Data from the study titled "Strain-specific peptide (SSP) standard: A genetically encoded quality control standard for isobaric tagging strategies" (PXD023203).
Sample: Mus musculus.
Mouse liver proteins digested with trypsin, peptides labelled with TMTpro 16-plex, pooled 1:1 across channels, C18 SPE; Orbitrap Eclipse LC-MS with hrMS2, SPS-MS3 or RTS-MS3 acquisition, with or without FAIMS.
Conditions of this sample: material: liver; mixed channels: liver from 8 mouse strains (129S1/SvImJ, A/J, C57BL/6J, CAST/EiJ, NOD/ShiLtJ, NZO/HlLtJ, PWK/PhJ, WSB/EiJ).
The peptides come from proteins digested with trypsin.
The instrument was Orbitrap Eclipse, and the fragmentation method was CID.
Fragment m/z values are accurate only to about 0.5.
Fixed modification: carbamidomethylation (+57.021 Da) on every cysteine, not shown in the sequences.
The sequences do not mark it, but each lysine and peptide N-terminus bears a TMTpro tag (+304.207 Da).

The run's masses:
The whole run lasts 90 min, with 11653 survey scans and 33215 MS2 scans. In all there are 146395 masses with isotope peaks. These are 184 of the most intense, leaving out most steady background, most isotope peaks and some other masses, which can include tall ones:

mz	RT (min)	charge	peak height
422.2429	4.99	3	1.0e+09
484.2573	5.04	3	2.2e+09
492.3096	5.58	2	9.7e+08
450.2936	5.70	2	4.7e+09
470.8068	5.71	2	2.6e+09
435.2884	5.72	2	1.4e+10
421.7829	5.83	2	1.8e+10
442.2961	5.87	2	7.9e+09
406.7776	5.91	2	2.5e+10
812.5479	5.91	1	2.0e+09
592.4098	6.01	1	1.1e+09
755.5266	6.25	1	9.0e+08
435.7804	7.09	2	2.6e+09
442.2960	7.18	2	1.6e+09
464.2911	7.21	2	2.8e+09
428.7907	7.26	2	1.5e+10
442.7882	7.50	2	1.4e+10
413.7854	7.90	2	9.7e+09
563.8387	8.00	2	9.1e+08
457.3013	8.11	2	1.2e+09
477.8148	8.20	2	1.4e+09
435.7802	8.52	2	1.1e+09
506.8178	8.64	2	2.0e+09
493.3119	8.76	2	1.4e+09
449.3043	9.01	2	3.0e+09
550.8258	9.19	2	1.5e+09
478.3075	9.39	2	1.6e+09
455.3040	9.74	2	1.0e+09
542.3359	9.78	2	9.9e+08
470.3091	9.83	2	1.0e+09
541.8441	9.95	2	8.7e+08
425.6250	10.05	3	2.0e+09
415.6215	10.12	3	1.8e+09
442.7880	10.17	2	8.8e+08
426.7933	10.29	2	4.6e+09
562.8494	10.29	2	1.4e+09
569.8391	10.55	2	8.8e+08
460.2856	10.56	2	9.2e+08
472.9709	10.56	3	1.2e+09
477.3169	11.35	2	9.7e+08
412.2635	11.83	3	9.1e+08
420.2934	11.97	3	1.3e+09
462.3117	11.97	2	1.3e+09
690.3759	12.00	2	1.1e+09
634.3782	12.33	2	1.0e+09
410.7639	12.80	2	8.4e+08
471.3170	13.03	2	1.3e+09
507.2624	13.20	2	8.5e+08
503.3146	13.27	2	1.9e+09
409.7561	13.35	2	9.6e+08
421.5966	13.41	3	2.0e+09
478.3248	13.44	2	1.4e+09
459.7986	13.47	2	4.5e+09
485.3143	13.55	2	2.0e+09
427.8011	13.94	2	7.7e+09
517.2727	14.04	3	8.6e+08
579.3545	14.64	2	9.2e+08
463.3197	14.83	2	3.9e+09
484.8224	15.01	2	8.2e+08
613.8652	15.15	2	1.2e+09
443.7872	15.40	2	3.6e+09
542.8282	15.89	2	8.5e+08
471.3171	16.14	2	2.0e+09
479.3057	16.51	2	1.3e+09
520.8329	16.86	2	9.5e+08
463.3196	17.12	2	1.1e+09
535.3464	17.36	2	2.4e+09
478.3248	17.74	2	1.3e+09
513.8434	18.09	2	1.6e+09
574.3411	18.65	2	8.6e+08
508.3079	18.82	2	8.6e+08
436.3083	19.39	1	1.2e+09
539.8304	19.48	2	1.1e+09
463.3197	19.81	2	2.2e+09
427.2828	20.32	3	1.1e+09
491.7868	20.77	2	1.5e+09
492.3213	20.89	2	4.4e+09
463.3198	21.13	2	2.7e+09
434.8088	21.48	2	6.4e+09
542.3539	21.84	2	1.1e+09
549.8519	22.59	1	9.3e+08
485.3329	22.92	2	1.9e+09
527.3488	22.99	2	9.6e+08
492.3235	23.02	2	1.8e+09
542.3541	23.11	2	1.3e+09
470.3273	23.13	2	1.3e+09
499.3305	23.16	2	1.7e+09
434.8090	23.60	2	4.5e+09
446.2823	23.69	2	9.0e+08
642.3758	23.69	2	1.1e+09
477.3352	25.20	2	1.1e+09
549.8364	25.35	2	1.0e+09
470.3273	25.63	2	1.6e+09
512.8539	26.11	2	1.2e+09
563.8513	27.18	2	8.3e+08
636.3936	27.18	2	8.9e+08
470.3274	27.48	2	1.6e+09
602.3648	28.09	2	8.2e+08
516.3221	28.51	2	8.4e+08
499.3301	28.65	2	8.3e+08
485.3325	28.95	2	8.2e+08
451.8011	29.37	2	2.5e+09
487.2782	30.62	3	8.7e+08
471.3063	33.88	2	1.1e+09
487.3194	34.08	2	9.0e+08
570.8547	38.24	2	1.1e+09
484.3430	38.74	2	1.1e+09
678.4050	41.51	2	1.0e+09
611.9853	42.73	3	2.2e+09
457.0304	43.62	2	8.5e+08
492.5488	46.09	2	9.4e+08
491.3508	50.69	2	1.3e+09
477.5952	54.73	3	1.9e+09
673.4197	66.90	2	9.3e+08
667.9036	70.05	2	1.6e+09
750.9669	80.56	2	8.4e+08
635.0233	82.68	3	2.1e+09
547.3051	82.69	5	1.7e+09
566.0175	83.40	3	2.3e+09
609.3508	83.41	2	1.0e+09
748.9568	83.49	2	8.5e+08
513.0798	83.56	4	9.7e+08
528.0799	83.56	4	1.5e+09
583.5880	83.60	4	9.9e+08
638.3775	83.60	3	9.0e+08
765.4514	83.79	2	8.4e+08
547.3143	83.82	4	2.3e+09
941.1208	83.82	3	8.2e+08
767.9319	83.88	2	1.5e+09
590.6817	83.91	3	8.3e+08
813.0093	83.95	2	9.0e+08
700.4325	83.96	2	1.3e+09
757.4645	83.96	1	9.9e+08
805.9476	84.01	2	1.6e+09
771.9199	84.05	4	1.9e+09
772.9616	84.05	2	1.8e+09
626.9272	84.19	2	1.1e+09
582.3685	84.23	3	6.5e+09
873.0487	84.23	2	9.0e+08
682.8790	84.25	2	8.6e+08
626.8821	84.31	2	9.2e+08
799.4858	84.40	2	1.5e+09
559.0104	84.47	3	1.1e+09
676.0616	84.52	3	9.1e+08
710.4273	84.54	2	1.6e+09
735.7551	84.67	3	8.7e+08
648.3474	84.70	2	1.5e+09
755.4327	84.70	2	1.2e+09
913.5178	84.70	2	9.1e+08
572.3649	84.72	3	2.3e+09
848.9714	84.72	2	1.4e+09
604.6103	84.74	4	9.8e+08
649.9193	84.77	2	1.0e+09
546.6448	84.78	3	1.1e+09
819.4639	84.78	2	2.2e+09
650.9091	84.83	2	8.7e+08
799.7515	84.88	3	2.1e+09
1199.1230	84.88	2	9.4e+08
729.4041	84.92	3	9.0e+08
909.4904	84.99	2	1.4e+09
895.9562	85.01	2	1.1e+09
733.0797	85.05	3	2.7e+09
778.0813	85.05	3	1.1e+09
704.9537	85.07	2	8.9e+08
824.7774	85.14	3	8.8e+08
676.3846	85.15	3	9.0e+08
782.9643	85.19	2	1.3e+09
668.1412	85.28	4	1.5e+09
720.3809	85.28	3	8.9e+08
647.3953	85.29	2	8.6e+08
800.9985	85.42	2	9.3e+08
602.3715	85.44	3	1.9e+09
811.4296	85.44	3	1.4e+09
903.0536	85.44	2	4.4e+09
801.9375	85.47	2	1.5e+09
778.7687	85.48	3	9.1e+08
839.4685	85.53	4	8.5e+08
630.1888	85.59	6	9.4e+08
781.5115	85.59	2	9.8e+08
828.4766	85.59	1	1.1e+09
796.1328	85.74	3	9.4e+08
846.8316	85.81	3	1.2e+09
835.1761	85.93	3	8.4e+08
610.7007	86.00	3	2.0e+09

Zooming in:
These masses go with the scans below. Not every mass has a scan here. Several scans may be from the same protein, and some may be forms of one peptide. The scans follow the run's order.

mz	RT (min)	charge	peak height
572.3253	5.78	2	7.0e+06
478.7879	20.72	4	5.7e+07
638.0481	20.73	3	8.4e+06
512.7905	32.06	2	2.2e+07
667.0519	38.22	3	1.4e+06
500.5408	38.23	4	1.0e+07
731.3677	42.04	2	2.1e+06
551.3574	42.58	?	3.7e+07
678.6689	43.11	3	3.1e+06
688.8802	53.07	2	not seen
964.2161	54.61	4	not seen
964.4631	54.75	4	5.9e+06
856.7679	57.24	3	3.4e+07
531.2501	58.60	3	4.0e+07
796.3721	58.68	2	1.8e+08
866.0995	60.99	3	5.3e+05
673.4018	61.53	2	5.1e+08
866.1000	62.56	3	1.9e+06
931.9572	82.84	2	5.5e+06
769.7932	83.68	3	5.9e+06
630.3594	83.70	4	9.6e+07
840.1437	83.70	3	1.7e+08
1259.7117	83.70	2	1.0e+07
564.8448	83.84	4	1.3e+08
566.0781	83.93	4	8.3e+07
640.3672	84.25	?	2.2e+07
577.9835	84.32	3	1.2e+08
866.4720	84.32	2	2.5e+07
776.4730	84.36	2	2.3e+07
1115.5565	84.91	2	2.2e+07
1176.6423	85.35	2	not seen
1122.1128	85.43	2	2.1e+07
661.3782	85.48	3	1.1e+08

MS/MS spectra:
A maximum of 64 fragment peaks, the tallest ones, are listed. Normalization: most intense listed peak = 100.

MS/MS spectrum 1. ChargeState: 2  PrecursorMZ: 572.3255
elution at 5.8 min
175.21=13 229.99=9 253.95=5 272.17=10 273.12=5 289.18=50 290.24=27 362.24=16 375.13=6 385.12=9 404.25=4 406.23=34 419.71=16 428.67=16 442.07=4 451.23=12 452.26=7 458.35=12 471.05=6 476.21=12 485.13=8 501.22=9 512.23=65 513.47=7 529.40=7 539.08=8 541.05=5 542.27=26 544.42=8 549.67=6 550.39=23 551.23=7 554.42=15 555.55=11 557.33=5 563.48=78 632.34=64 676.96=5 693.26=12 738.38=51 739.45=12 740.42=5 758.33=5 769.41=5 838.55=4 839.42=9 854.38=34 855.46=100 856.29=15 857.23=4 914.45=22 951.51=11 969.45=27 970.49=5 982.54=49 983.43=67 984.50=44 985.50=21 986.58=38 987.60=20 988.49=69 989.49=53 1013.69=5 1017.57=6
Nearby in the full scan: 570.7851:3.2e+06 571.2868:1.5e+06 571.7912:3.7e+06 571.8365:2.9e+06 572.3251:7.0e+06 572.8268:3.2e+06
Ranked matches:
1. TPEHSIR, 90%
Protein: UDP-glucuronosyltransferase 1A9 (Ugt1a9, Q62452)
Fragment assignments: 563.48 [prec-H2O²⁺], 512.23 [y(4)], 632.34 [b(3)], 738.38 [y(6)], 406.23 [b(1)], 969.45 [b(6)], 428.67 [b(5)²⁺], 175.21 [y(1)], 739.45 [y(6)+i], 951.51 [b(6)-H2O], 375.13 [y(3)], 769.41 [b(4)], 970.49 [b(6)+i], 838.55 [b(5)-H2O]

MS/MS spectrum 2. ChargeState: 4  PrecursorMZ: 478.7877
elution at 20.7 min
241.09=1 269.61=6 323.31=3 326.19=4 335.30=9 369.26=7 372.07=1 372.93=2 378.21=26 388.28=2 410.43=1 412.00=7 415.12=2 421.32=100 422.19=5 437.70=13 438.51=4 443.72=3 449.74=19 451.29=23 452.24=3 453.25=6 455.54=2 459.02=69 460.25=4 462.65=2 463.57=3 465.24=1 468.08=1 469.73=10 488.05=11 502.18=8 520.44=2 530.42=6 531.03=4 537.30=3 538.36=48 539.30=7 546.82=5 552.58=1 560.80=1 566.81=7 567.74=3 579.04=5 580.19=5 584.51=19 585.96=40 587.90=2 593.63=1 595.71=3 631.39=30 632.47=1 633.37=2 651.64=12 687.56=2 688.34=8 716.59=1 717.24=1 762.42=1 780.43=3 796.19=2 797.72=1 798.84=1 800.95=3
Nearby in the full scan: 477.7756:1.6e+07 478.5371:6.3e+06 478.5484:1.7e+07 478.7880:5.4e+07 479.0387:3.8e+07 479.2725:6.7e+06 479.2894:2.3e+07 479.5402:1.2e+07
Ranked matches:
1. KHEEELSK, 99%
Protein: NADPH-dependent 3-keto-steroid reductase Hsd3b5 (Hsd3b5, Q61694)
Fragment assignments: 421.32 [b(5)³⁺], 459.02 [b(6)³⁺], 538.36 [y(2)], 631.39 [b(5)²⁺], 378.21 [b(4)³⁺], 451.29 [y(1)], 437.70 [b(2)²⁺], 651.64 [y(3)], 488.05 [b(7)³⁺], 688.34 [b(6)²⁺], 502.18 [b(3)²⁺], 539.30 [y(2)+i], 566.81 [b(4)²⁺], 452.24 [y(1)+i], 780.43 [y(4)]

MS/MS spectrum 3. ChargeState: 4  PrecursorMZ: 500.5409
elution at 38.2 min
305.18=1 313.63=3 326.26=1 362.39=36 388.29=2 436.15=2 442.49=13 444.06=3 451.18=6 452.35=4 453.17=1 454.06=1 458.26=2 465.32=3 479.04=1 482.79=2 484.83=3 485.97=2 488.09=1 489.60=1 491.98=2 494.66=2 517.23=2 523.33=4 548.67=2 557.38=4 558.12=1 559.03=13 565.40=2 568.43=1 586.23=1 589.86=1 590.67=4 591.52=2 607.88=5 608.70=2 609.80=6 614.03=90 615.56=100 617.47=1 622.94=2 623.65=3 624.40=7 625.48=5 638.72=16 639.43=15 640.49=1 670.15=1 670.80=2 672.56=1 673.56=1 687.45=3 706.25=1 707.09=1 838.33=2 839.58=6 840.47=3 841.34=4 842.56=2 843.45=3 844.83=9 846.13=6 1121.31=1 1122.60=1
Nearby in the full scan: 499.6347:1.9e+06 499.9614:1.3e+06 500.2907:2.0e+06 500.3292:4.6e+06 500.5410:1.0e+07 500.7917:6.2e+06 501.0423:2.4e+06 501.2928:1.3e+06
Ranked matches:
1. RFDYDDKK, 90%
Protein: Cytochrome P450 2E1 (Cyp2e1, Q05421)
Fragment assignments: 362.39 [b(3)²⁺], 638.72 [y(5)²⁺], 559.03 [b(6)²⁺], 442.49 [y(2)²⁺], 451.18 [y(1)], 557.38 [y(4)²⁺]

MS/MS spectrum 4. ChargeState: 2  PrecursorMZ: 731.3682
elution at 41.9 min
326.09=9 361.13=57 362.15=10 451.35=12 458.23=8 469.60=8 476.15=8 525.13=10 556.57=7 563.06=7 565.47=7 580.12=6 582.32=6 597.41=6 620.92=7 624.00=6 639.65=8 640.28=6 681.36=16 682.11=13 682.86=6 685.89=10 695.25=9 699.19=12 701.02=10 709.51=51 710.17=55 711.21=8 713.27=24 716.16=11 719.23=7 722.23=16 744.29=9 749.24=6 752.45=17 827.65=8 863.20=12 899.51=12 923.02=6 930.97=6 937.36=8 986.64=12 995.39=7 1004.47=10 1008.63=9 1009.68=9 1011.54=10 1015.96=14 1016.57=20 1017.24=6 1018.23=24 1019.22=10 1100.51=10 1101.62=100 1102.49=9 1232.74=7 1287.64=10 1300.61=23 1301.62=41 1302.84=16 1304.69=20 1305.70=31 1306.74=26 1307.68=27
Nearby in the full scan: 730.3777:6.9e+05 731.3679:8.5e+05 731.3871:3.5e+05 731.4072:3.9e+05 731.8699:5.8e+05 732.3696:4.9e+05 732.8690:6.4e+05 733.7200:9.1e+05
Ranked matches:
1. GYGVAFSS(+27.99)GER, 90%
Protein: a variant or close relative of Cytochrome P450 2A5 (Cyp2a5, P20852)
Fragment assignments: 1101.62 [b(8)], 361.13 [y(3)], 710.17 [y(6)], 752.45 [b(5)], 722.23 [prec-H2O²⁺], 681.36 [b(4)], 986.64 [b(7)], 899.51 [b(6)], 1287.64 [b(10)], 1100.51 [y(10)], 525.13 [b(2)], 1102.49 [b(8)+i], 476.15 [y(4)], 458.23 [y(4)-H2O], 711.21 [y(6)+i], 937.36 [y(9)], 563.06 [y(5)], 582.32 [b(3)]

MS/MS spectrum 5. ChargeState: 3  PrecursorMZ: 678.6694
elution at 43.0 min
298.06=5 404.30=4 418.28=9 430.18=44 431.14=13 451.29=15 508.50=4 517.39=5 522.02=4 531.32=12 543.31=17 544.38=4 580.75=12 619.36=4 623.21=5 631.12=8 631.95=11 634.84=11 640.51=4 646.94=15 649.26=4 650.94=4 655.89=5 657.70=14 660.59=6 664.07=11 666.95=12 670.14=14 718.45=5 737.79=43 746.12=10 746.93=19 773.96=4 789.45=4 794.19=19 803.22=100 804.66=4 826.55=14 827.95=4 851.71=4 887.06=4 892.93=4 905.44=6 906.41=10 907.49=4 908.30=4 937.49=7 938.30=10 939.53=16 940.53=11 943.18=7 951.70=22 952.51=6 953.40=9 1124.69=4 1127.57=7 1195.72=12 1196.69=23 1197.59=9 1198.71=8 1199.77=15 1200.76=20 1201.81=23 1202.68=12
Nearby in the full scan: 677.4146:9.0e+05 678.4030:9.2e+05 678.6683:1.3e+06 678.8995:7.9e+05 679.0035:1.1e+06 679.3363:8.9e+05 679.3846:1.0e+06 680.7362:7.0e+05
Ranked matches:
1. QADVADQQTTELPAEN, 90%
Protein: Non-histone chromosomal protein HMG-14 (Hmgn1, P18608)
Fragment assignments: 803.22 [b(12)²⁺], 430.18 [y(4)], 737.79 [b(11)-H2O²⁺], 951.70 [b(15)²⁺], 794.19 [b(12)-H2O²⁺], 543.31 [y(5)], 431.14 [y(4)+i], 580.75 [b(8)²⁺], 718.45 [b(4)], 789.45 [b(5)], 887.06 [b(14)²⁺], 851.71 [b(13)²⁺], 619.36 [b(3)], 544.38 [y(5)+i]

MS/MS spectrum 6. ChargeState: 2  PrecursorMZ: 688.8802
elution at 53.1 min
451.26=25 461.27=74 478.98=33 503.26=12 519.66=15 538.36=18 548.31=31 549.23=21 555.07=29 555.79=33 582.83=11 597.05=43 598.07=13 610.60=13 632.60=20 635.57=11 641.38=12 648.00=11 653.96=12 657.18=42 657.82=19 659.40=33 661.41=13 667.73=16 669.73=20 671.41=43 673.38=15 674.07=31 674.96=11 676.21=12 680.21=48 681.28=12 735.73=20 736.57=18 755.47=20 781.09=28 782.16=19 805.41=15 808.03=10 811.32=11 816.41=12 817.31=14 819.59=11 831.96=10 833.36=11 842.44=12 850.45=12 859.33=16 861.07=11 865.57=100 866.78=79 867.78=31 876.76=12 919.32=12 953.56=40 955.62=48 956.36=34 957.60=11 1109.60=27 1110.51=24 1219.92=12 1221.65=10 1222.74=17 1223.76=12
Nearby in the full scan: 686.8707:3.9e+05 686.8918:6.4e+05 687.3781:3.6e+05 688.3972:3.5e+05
Ranked matches: not identified

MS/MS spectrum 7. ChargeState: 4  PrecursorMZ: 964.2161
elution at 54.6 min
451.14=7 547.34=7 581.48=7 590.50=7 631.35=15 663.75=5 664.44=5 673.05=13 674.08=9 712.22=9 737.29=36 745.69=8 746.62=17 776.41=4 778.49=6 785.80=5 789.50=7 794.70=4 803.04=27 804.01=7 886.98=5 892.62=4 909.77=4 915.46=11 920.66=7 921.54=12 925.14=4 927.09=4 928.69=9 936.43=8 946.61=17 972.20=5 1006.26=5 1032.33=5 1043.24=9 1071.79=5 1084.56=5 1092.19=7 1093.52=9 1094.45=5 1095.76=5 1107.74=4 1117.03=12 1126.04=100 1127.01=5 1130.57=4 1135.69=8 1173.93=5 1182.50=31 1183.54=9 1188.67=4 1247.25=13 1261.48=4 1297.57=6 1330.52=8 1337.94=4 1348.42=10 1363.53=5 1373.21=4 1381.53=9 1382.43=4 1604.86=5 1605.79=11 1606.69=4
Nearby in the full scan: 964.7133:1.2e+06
Ranked matches:
1. QADVADQQTTELPAENGETENQSPASEEEK, 90%
Protein: Non-histone chromosomal protein HMG-14 (Hmgn1, P18608)
Fragment assignments: 1182.50 [y(19)²⁺], 803.04 [b(12)²⁺], 746.62 [b(11)²⁺], 631.35 [b(9)²⁺], 1381.53 [b(23)²⁺], 712.22 [y(10)²⁺], 1093.52 [y(7)], 547.34 [y(7)²⁺], 451.14 [y(1)], 789.50 [b(5)], 1604.86 [b(12)], 1094.45 [y(7)+i], 776.41 [y(11)²⁺], 1261.48 [b(9)]

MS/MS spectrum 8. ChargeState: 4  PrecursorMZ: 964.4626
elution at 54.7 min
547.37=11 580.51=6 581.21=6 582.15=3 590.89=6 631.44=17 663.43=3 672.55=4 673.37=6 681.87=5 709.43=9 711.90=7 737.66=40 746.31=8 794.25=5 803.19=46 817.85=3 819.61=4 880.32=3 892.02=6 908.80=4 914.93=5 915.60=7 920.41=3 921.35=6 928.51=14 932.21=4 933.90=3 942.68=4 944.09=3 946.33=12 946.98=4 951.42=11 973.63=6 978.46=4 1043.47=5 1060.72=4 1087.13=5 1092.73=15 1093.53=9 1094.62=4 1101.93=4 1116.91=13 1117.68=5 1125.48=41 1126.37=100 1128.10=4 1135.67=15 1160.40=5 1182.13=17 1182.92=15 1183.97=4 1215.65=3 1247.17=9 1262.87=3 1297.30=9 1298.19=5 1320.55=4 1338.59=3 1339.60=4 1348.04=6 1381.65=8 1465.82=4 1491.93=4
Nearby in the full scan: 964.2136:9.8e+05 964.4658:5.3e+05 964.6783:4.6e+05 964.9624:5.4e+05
Ranked matches:
1. QADVADQQTTELPAENGETENQSPASEEEK as its M+1 isotope, 45%
2. QADVADQQTTELPAEN(+0.98)GETENQSPASEEEK, 40%
Protein: Non-histone chromosomal protein HMG-14 (Hmgn1, P18608), if the peptide is right
Fragment assignments for the first candidate: 803.19 [b(12)²⁺], 1125.48 [y(18)²⁺], 631.44 [b(9)²⁺], 1182.13 [y(19)²⁺], 1092.73 [b(18)-H2O²⁺], 1116.91 [y(18)-H2O²⁺ or y(18)-NH3²⁺], 547.37 [y(7)²⁺], 951.42 [b(15)²⁺], 709.43 [y(3)], 1297.30 [y(21)²⁺], 580.51 [y(2)], 1491.93 [b(11)]

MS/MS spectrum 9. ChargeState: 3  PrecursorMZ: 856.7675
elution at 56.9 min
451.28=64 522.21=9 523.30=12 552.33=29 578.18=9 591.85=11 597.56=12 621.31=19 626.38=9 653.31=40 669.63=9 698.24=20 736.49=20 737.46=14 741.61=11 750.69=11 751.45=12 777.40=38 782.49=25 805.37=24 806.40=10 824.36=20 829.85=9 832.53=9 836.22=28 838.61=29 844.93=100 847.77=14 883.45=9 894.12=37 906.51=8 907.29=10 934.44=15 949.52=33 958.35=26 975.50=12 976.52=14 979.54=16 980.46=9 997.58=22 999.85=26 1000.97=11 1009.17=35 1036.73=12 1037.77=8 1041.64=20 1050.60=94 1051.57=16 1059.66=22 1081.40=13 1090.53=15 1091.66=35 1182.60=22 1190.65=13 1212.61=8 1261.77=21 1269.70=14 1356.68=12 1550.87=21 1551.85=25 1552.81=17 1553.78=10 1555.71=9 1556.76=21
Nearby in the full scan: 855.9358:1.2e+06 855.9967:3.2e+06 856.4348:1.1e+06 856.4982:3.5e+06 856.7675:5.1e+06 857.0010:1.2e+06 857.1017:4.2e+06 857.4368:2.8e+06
Ranked matches:
1. SENGLEFTSSGSANTETTK, 99%
Protein: Non-selective voltage-gated ion channel VDAC1 (Vdac1, Q60932)
Fragment assignments: 1050.60 [b(18)-H2O²⁺], 451.28 [y(1)], 653.31 [y(3)], 777.40 [b(13)-H2O²⁺ or a(5)], 894.12 [b(15)²⁺], 1009.17 [b(17)²⁺], 949.52 [b(16)-H2O²⁺], 552.33 [y(2)], 958.35 [b(16)²⁺ or y(16)-H2O²⁺], 782.49 [y(4)], 805.37 [b(5)], 1182.60 [b(8)], 997.58 [y(6)], 1059.66 [b(18)²⁺], 979.54 [y(6)-H2O], 934.44 [b(6)], 1269.70 [b(9)], 1081.40 [b(7)], 1356.68 [b(10)], 806.40 [b(5)+i], 883.45 [y(5)], 626.38 [b(9)-H2O²⁺], 1212.61 [y(9)]

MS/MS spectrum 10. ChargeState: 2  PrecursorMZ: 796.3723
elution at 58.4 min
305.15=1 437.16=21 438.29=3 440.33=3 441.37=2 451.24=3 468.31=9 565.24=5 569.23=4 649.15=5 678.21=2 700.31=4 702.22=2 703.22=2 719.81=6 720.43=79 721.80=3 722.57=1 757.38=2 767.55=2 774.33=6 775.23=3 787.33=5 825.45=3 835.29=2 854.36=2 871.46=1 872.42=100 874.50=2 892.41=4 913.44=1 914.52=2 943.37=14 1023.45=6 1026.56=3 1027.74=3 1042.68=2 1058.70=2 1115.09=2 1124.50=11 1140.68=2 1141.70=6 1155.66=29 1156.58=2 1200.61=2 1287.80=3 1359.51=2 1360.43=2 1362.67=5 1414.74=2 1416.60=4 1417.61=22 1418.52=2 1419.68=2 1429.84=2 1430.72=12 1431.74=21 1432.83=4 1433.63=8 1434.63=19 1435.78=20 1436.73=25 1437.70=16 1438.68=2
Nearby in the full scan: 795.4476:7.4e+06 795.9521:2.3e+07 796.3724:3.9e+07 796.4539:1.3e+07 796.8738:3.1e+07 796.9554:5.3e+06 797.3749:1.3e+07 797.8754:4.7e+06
Ranked matches:
1. YTMGDAPDFDR, 99%
Protein: Glutathione S-transferase Mu 1 (Gstm1, P10649)
Fragment assignments: 872.42 [b(5)], 720.43 [y(6)], 1155.66 [b(8)], 1417.61 [b(10)], 437.16 [y(3)], 943.37 [b(6)], 1124.50 [y(10)], 468.31 [b(1)], 1023.45 [y(9)], 649.15 [y(5)], 787.33 [prec-H2O²⁺], 700.31 [b(3)], 569.23 [b(2)], 892.41 [y(8)], 438.29 [y(3)+i], 440.33 [a(1)], 874.50 [y(8)-H2O], 757.38 [b(4)], 835.29 [y(7)], 702.22 [y(6)-H2O], 1418.52 [b(10)+i], 1156.58 [b(8)+i], 854.36 [b(5)-H2O]

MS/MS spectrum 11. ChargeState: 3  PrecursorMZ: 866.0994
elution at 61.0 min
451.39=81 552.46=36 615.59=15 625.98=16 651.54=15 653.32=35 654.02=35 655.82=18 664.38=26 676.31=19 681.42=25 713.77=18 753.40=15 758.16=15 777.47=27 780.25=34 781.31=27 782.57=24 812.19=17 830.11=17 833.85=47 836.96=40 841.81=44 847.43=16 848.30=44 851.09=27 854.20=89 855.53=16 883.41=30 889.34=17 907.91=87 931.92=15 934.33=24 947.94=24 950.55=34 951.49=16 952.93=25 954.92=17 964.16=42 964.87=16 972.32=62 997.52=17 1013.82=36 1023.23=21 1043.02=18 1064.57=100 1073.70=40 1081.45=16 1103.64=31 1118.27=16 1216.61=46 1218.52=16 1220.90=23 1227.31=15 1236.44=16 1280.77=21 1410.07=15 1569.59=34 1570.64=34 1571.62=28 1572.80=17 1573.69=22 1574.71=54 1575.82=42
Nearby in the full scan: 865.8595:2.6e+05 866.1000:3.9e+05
Ranked matches:
1. SENGLEFTSSGS(+27.99)ANTETTK, 35%
2. SENGLEFTSS(+27.99)GSANTETTK, 35%
3. SENGLEFTS(+27.99)SGSANTETTK, 10%
4. SENGLEFT(+27.99)SSGSANTETTK, 10%
Protein: Non-selective voltage-gated ion channel VDAC1 (Vdac1, Q60932)
Fragment assignments for the first candidate: 1064.57 [b(18)-H2O²⁺ or b(7)-NH3], 907.91 [b(15)²⁺], 451.39 [y(1)], 972.32 [b(16)²⁺], 848.30 [b(14)-H2O²⁺], 1073.70 [b(18)²⁺], 552.46 [y(2)], 653.32 [y(3)], 883.41 [y(5)], 777.47 [a(5)], 664.38 [y(10)²⁺ or a(4)], 952.93 [y(15)²⁺], 934.33 [b(6)], 782.57 [y(4)], 1023.23 [b(17)²⁺], 997.52 [y(6)], 1081.45 [b(7)]

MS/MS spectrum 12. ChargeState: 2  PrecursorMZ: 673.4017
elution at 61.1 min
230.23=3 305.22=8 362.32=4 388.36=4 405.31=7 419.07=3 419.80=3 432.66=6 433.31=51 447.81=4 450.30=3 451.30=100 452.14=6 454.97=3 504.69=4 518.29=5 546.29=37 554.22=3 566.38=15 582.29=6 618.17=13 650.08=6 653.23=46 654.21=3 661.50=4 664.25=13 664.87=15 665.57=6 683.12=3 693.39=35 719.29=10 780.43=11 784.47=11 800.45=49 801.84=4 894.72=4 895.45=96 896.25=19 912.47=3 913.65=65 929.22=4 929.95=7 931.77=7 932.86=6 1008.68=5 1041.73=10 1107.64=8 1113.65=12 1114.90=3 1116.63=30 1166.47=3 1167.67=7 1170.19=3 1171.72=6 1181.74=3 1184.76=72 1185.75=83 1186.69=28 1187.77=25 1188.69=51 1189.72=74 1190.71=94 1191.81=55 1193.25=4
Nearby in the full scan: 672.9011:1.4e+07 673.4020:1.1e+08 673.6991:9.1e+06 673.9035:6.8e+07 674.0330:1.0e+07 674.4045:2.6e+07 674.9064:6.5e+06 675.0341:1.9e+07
Ranked matches:
1. FIAGSDK, 75%
Protein: Cilia- and flagella-associated protein 57 (Cfap57, Q9D180), if the peptide is right
Fragment assignments: 451.30 [y(1)], 895.45 [b(6)], 433.31 [y(1)-H2O], 653.23 [y(3)], 693.39 [b(4)], 566.38 [y(2)], 664.25 [prec-H2O²⁺], 780.43 [b(5)], 447.81 [y(6)²⁺], 654.21 [y(3)+i]

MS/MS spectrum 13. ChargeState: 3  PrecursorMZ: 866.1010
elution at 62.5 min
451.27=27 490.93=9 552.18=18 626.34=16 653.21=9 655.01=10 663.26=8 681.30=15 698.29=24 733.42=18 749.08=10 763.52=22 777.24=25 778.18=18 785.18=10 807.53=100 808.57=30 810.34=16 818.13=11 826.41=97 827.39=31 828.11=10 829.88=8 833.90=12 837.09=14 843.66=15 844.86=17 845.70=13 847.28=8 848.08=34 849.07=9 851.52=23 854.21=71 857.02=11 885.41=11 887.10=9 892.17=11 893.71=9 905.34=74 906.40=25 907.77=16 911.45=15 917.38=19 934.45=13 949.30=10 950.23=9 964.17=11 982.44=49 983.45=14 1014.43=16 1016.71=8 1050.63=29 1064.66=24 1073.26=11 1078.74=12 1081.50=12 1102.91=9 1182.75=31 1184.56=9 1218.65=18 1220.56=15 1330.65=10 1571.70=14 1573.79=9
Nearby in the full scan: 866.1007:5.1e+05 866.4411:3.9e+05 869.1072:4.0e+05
Ranked matches:
1. SENGLEFTSSGSANTET(+27.99)TK, 35%
Protein: Non-selective voltage-gated ion channel VDAC1 (Vdac1, Q60932), if the peptide is right
Fragment assignments: 1182.75 [b(8)], 451.27 [y(1)], 1064.66 [b(18)-H2O²⁺ or b(7)-NH3], 917.38 [b(6)-NH3], 552.18 [y(2)], 810.34 [y(4)], 626.34 [b(9)-H2O²⁺], 681.30 [y(3)], 843.66 [b(14)²⁺], 911.45 [y(5)], 1571.70 [b(13)], 934.45 [b(6)], 1081.50 [b(7)], 1102.91 [y(18)²⁺]

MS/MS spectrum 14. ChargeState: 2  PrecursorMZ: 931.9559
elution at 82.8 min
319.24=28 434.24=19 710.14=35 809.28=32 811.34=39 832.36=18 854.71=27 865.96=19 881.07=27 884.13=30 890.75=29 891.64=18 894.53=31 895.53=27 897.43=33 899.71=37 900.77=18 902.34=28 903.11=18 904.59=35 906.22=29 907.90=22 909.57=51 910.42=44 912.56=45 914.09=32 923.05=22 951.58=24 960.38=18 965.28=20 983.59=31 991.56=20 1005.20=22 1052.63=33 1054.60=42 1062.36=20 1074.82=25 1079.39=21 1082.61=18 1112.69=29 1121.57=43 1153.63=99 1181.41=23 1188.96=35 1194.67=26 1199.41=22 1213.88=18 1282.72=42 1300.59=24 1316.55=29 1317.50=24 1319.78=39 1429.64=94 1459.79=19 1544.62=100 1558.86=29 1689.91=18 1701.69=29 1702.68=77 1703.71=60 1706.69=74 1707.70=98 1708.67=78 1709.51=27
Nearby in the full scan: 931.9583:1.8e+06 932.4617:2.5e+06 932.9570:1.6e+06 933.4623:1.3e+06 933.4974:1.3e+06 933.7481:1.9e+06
Ranked matches:
1. EFTETAAVFEDGSR, 99%
Protein: Flavin-containing monooxygenase 5 (Fmo5, P97872)
Fragment assignments: 1544.62 [b(11)], 1153.63 [b(8)], 1429.64 [y(13)], 912.56 [b(5)], 1282.72 [y(12)], 1054.60 [b(7)], 811.34 [b(4)], 710.14 [y(6)], 1052.63 [y(10)], 809.28 [y(7)], 894.53 [b(5)-H2O], 983.59 [b(6)], 319.24 [y(3)], 951.58 [y(9)], 1300.59 [b(9)], 1181.41 [y(11)], 923.05 [prec-H2O²⁺], 965.28 [b(6)-H2O], 434.24 [b(1) or y(4)]

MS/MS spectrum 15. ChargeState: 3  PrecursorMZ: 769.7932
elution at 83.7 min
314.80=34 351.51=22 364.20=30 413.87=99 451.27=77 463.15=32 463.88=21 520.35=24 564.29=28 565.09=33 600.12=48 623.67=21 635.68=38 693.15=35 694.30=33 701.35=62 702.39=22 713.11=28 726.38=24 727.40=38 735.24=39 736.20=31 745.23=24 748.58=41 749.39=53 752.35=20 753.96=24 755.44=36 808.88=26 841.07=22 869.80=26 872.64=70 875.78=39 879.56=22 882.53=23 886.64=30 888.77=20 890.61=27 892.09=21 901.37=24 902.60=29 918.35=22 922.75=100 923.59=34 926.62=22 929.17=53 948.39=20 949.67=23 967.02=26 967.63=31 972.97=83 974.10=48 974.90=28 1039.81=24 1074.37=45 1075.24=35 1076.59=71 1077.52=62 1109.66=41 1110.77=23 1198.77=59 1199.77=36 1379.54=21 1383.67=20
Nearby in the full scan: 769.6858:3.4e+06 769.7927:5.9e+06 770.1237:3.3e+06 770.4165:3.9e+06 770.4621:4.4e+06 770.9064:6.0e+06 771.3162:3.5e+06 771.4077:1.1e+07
Ranked matches:
1. GHEVVVIAPEASIHIK, 99%
Protein: UDP-glucuronosyltransferase 1A1 (Ugt1a1, Q63886)
Fragment assignments: 413.87 [b(5)²⁺], 451.27 [y(1)], 872.64 [b(14)²⁺], 701.35 [y(3)], 1198.77 [y(8)], 929.17 [b(15)²⁺], 600.12 [y(8)²⁺], 1109.66 [b(8)], 727.40 [b(4)], 635.68 [y(9)²⁺], 1199.77 [y(8)+i], 314.80 [b(3)²⁺], 364.20 [b(4)²⁺], 564.29 [y(2)], 901.37 [y(5)], 1110.77 [b(8)+i], 702.39 [y(3)+i], 351.51 [y(3)²⁺]

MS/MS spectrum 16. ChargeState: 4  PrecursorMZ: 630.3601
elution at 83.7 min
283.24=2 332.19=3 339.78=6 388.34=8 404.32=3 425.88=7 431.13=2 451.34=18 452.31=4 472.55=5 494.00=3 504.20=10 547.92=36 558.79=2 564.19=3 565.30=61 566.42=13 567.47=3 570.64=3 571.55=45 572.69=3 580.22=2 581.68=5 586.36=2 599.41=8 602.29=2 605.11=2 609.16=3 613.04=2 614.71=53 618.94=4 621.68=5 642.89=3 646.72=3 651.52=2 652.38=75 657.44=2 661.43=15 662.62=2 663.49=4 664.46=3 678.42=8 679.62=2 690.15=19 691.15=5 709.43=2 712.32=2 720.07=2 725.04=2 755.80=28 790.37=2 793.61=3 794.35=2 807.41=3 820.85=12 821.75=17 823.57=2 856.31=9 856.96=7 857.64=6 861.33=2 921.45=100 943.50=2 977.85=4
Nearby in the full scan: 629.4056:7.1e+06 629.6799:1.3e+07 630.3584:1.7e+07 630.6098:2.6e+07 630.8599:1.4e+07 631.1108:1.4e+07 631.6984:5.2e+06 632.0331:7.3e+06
Ranked matches:
1. KLPSQSEMMAEINK, 99%
Protein: Flavin-containing monooxygenase 5 (Fmo5, P97872)
Fragment assignments: 921.45 [b(11)²⁺], 565.30 [y(2)], 755.80 [b(8)²⁺], 690.15 [b(7)²⁺], 451.34 [y(1)], 661.43 [y(3)-NH3], 566.42 [y(2)+i], 820.85 [b(9)²⁺], 856.31 [b(10)²⁺], 678.42 [y(3)], 452.31 [y(1)+i], 807.41 [y(4)], 662.62 [y(3)-NH3+i], 679.62 [y(3)+i]

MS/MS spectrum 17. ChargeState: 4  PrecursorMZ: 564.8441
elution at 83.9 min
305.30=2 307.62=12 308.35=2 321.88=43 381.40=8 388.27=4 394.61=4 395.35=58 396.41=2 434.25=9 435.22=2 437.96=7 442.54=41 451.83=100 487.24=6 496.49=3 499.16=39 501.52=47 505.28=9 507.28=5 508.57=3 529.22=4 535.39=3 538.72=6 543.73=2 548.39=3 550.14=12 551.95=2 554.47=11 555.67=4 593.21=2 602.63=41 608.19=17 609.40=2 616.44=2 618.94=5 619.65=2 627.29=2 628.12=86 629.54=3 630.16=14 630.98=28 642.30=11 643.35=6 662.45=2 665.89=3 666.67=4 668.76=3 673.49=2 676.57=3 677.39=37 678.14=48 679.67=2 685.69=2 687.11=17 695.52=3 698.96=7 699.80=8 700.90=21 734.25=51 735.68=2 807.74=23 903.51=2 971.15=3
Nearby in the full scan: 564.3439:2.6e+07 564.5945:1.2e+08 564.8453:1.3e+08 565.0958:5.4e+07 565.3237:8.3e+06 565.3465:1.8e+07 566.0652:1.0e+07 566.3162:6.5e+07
Ranked matches:
1. EAHFLVEELKK as its M+1 isotope, 99%
Protein: Cytochrome P450 2E1 (Cyp2e1, Q05421)
Fragment assignments: 451.83 [b(5)²⁺], 628.12 [y(5)²⁺], 395.35 [b(4)²⁺], 734.25 [y(7)²⁺], 501.52 [b(6)²⁺], 321.88 [b(3)²⁺], 602.63 [b(10)³⁺], 442.54 [y(2)²⁺], 499.16 [y(3)²⁺], 677.39 [y(6)²⁺], 807.74 [y(8)²⁺], 608.19 [y(10)³⁺], 687.11 [b(9)²⁺], 630.16 [b(8)²⁺], 642.30 [b(3)], 434.25 [b(1)], 505.28 [b(2)], 643.35 [b(3)+i], 487.24 [b(2)-H2O], 435.22 [b(1)+i]

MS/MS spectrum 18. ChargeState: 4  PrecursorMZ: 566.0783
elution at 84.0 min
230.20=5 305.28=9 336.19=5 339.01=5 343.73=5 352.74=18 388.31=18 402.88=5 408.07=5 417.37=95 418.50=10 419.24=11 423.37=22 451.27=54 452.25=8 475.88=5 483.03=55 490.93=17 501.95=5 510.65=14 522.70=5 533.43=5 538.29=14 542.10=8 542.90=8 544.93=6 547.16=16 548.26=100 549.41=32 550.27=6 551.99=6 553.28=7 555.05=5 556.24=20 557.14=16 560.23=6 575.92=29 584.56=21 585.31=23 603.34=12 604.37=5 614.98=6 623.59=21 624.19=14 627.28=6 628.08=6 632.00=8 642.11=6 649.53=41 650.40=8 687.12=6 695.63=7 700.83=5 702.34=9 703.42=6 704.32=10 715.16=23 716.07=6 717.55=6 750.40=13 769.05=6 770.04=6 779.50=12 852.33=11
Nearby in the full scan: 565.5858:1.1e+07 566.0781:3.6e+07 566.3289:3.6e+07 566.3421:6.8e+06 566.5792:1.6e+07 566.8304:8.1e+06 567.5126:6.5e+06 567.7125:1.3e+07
Ranked matches:
1. FDHEMFGLKPK, 99%
Protein: Flavin-containing monooxygenase 5 (Fmo5, P97872)
Fragment assignments: 548.26 [y(2)], 417.37 [b(4)²⁺], 483.03 [b(5)²⁺], 451.27 [y(1)], 649.53 [y(6)²⁺], 549.41 [y(2)+i], 575.92 [y(5)²⁺ or b(7)-H2O²⁺], 715.16 [y(7)²⁺], 556.24 [b(6)²⁺], 352.74 [b(3)²⁺], 490.93 [y(3)²⁺], 779.50 [y(8)²⁺], 704.32 [b(3)]

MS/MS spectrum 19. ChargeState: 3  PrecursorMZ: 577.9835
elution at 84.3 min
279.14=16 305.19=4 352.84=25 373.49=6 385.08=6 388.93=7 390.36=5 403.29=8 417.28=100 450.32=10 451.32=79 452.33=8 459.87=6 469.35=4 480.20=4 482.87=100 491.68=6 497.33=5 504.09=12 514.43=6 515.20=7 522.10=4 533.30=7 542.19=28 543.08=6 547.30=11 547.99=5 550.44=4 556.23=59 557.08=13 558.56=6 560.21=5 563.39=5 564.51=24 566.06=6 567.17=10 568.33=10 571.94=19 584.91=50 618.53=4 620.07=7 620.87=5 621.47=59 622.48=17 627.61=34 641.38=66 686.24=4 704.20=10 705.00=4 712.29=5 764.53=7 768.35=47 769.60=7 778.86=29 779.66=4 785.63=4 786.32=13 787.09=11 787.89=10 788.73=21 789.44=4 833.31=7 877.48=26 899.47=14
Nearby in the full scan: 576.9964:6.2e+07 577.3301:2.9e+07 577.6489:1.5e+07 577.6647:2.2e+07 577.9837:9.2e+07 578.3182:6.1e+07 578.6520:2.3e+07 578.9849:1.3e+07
Relative to scan 18, this peptide measures about 529.36 Da lighter. Shared peaks include scan 18's b(3), b(3)²⁺, b(4)²⁺, b(5)²⁺, b(6)²⁺ and y(1). Shifted by that mass, divided by the ion's charge: that scan's y(7)²⁺ to 450.32 (y(5)²⁺ here).
Ranked matches:
1. FDHEMFGLK, 99%
Protein: Flavin-containing monooxygenase 5 (Fmo5, P97872)
Fragment assignments: 482.87 [b(5)²⁺], 417.28 [b(4)²⁺], 451.32 [y(1)], 621.47 [y(3)], 556.23 [b(6)²⁺], 584.91 [b(7)²⁺], 768.35 [y(4)], 352.84 [b(3)²⁺], 564.51 [y(2)], 571.94 [prec-H2O³⁺], 622.48 [y(3)+i], 899.47 [y(5)], 547.30 [b(6)-H2O²⁺ or y(2)-NH3], 450.32 [y(5)²⁺], 567.17 [b(2)], 704.20 [b(3)], 833.31 [b(4)], 705.00 [b(3)+i]

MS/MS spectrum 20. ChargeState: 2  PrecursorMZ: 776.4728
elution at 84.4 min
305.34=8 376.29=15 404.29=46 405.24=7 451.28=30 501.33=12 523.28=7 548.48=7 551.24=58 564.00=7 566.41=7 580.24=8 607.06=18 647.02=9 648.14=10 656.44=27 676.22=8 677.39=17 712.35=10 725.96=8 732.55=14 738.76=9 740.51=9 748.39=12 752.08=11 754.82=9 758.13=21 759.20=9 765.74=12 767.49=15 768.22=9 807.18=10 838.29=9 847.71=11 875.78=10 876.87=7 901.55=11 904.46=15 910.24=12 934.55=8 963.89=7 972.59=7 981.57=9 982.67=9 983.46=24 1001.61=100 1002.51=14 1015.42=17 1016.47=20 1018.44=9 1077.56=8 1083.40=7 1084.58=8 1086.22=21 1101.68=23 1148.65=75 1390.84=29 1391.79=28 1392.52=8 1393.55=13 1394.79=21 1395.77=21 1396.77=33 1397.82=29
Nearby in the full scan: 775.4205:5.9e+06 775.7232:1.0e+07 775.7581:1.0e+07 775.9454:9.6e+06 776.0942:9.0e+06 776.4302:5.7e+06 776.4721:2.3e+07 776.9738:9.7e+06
Ranked matches:
1. VFPPNLEK, 99%
Protein: Flavin-containing monooxygenase 5 (Fmo5, P97872)
Fragment assignments: 1001.61 [y(6)], 1148.65 [y(7)], 551.24 [b(2)], 404.29 [b(1)], 451.28 [y(1)], 1101.68 [b(7)], 904.46 [y(5)], 767.49 [prec-H2O²⁺], 376.29 [a(1)], 1002.51 [y(6)+i], 501.33 [y(6)²⁺], 1084.58 [b(7)-NH3], 580.24 [y(2)], 523.28 [a(2)], 405.24 [b(1)+i], 972.59 [b(6)]

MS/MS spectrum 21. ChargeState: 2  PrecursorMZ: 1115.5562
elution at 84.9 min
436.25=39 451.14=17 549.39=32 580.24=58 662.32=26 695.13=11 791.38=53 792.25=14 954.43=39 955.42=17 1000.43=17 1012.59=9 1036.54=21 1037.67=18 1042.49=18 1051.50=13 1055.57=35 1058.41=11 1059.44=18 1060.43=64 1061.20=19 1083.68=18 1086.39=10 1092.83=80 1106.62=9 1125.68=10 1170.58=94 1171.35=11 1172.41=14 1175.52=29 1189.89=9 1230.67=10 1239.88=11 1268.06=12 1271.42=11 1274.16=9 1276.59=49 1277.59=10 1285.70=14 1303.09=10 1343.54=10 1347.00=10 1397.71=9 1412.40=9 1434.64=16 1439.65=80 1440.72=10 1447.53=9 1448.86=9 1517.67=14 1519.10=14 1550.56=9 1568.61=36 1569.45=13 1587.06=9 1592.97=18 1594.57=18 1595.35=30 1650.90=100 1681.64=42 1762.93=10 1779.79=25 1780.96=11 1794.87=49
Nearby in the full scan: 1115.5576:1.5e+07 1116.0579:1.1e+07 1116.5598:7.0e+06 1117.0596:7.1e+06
Ranked matches:
1. MLLEYTDS(+27.99)SYDEK, 65%
2. MLLEYTDSS(+27.99)YDEK, 25%
Protein: Glutathione S-transferase Mu 1 (Gstm1, P10649)
Fragment assignments for the first candidate: 1650.90 [b(11)], 1170.58 [b(7)], 1439.65 [y(9)], 1060.43 [y(6)], 580.24 [y(2)], 791.38 [b(4)], 1276.59 [y(8)], 1794.87 [y(12)], 1681.64 [y(11)], 954.43 [b(5)], 436.25 [b(1)], 1568.61 [y(10)], 1055.57 [b(6)], 549.39 [b(2)], 1175.52 [y(7)], 662.32 [b(3)], 1779.79 [b(12)], 1042.49 [y(6)-H2O], 955.42 [b(5)+i], 451.14 [y(1)], 792.25 [b(4)+i], 1285.70 [b(8)], 1517.67 [b(10)-H2O], 1569.45 [y(10)+i], 1780.96 [b(12)+i], 695.13 [y(3)], 1440.72 [y(9)+i], 1277.59 [y(8)+i], 1106.62 [prec-H2O²⁺]

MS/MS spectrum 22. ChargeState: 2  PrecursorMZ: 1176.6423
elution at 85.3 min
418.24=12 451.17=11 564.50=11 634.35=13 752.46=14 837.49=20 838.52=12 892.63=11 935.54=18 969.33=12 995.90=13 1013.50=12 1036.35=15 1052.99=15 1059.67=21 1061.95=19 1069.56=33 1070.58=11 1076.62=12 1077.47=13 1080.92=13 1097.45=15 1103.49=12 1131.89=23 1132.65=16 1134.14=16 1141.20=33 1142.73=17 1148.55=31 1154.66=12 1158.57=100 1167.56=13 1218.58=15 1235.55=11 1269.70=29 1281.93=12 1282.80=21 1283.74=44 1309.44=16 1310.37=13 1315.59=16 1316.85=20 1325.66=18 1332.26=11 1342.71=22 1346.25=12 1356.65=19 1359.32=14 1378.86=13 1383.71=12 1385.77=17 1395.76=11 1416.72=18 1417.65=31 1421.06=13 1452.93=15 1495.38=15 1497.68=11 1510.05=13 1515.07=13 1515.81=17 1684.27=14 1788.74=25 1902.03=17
Ranked matches:
1. NTNSTLTFVTMSGELK as its M+1 isotope, 99%
Protein: Phenazine biosynthesis-like domain-containing protein 2 (Pbld2, Q9CXN7)
Fragment assignments: 1069.56 [y(7)], 1282.80 [b(9)], 837.49 [y(5)], 1416.72 [y(10)], 935.54 [b(6)], 1315.59 [y(9)], 634.35 [b(3)], 1383.71 [b(10)], 838.52 [y(5)+i], 451.17 [y(1)], 564.50 [y(2)], 1497.68 [b(11)-NH3], 1070.58 [y(7)+i]

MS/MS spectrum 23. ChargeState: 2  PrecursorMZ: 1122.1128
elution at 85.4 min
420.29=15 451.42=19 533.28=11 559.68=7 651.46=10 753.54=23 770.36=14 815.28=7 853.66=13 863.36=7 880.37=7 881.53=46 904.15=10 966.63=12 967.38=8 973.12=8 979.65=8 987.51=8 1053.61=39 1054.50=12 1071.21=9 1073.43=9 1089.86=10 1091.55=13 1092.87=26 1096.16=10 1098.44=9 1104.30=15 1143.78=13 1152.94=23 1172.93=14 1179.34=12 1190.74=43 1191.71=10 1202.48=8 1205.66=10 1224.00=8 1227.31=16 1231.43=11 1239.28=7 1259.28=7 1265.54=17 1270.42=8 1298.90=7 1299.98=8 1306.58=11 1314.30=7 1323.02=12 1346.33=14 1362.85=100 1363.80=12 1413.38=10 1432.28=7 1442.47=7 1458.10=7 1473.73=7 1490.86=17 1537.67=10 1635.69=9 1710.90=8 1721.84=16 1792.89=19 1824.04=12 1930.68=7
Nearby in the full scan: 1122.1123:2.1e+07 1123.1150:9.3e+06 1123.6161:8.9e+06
Ranked matches:
1. DLGYQPLVSWEEAK, 99%
Protein: NADPH-dependent 3-keto-steroid reductase Hsd3b5 (Hsd3b5, Q61694)
Fragment assignments: 1362.85 [y(9)], 881.53 [b(5)], 1190.74 [b(8)], 1053.61 [y(6)], 753.54 [b(4)], 451.42 [y(1)], 1792.89 [b(13)], 1490.86 [y(10)], 1721.84 [b(12)], 420.29 [b(1)], 1091.55 [b(7)], 966.63 [y(5)], 1824.04 [y(13)], 1363.80 [y(9)+i], 1054.50 [y(6)+i], 533.28 [b(2)], 1191.71 [b(8)+i], 651.46 [y(3)], 1710.90 [y(12)], 1473.73 [y(10)-NH3], 863.36 [b(5)-H2O]

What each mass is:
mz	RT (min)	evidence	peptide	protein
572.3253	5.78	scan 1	TPEHSIR	Ugt1a9
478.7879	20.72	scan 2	KHEEELSK	Hsd3b5
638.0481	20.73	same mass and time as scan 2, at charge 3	KHEEELSK	Hsd3b5
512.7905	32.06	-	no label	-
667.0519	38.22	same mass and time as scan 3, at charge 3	RFDYDDKK	Cyp2e1
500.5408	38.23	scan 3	RFDYDDKK	Cyp2e1
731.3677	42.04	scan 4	GYGVAFSS(+27.99)GER	a variant or close relative of Cyp2a5
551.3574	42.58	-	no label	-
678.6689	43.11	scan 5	QADVADQQTTELPAEN	Hmgn1
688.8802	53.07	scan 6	no label	-
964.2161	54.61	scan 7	QADVADQQTTELPAENGETENQSPASEEEK	Hmgn1
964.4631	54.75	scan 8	QADVADQQTTELPAENGETENQSPASEEEK as its M+1 isotope (only a guess)	Hmgn1, if the peptide is right
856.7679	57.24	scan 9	SENGLEFTSSGSANTETTK	Vdac1
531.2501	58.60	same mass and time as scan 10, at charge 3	YTMGDAPDFDR	Gstm1
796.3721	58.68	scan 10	YTMGDAPDFDR	Gstm1
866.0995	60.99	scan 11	SENGLEFTSSGS(+27.99)ANTETTK (site uncertain)	Vdac1
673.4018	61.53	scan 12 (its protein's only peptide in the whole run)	FIAGSDK (uncertain)	Cfap57, if the peptide is right (rests on one peptide)
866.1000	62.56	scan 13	SENGLEFTSSGSANTET(+27.99)TK (only a guess)	Vdac1, if the peptide is right
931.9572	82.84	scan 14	EFTETAAVFEDGSR	Fmo5
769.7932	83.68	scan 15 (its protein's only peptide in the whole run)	GHEVVVIAPEASIHIK	Ugt1a1 (rests on one peptide)
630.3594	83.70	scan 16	KLPSQSEMMAEINK	Fmo5
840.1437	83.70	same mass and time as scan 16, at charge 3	KLPSQSEMMAEINK	Fmo5
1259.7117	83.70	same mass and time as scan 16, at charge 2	KLPSQSEMMAEINK	Fmo5
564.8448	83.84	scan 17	EAHFLVEELKK as its M+1 isotope	Cyp2e1
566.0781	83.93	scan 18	FDHEMFGLKPK	Fmo5
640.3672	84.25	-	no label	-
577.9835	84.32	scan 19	FDHEMFGLK	Fmo5
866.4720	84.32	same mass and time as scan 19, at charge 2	FDHEMFGLK	Fmo5
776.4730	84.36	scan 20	VFPPNLEK	Fmo5
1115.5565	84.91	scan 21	MLLEYTDS(+27.99)SYDEK (site uncertain)	Gstm1
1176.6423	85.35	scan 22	NTNSTLTFVTMSGELK as its M+1 isotope	Pbld2
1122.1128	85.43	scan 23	DLGYQPLVSWEEAK	Hsd3b5
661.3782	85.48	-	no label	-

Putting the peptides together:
- Scans 2 and 23: 2 peptides of NADPH-dependent 3-keto-steroid reductase Hsd3b5 (Hsd3b5, Q61694). These scans cover residues 42-49 and 337-350 of its 373 residues.
- Scans 3 and 17: 2 peptides of Cytochrome P450 2E1 (Cyp2e1, Q05421). These scans cover residues 150-160 and 188-195 of its 493 residues.
- Scans 5 and 7: 2 peptides of Non-histone chromosomal protein HMG-14 (Hmgn1, P18608). These scans cover residues 62-91 of its 96 residues. Scan 8 may belong here too.
- Scans 10 and 21: 2 peptides of Glutathione S-transferase Mu 1 (Gstm1, P10649). These scans cover residues 19-31 and 33-43 of its 218 residues.
- Scans 14, 16, 18, 19 and 20: 5 peptides of Flavin-containing monooxygenase 5 (Fmo5, P97872). These scans cover residues 265-275, 306-319, 356-363 and 398-411 of its 533 residues.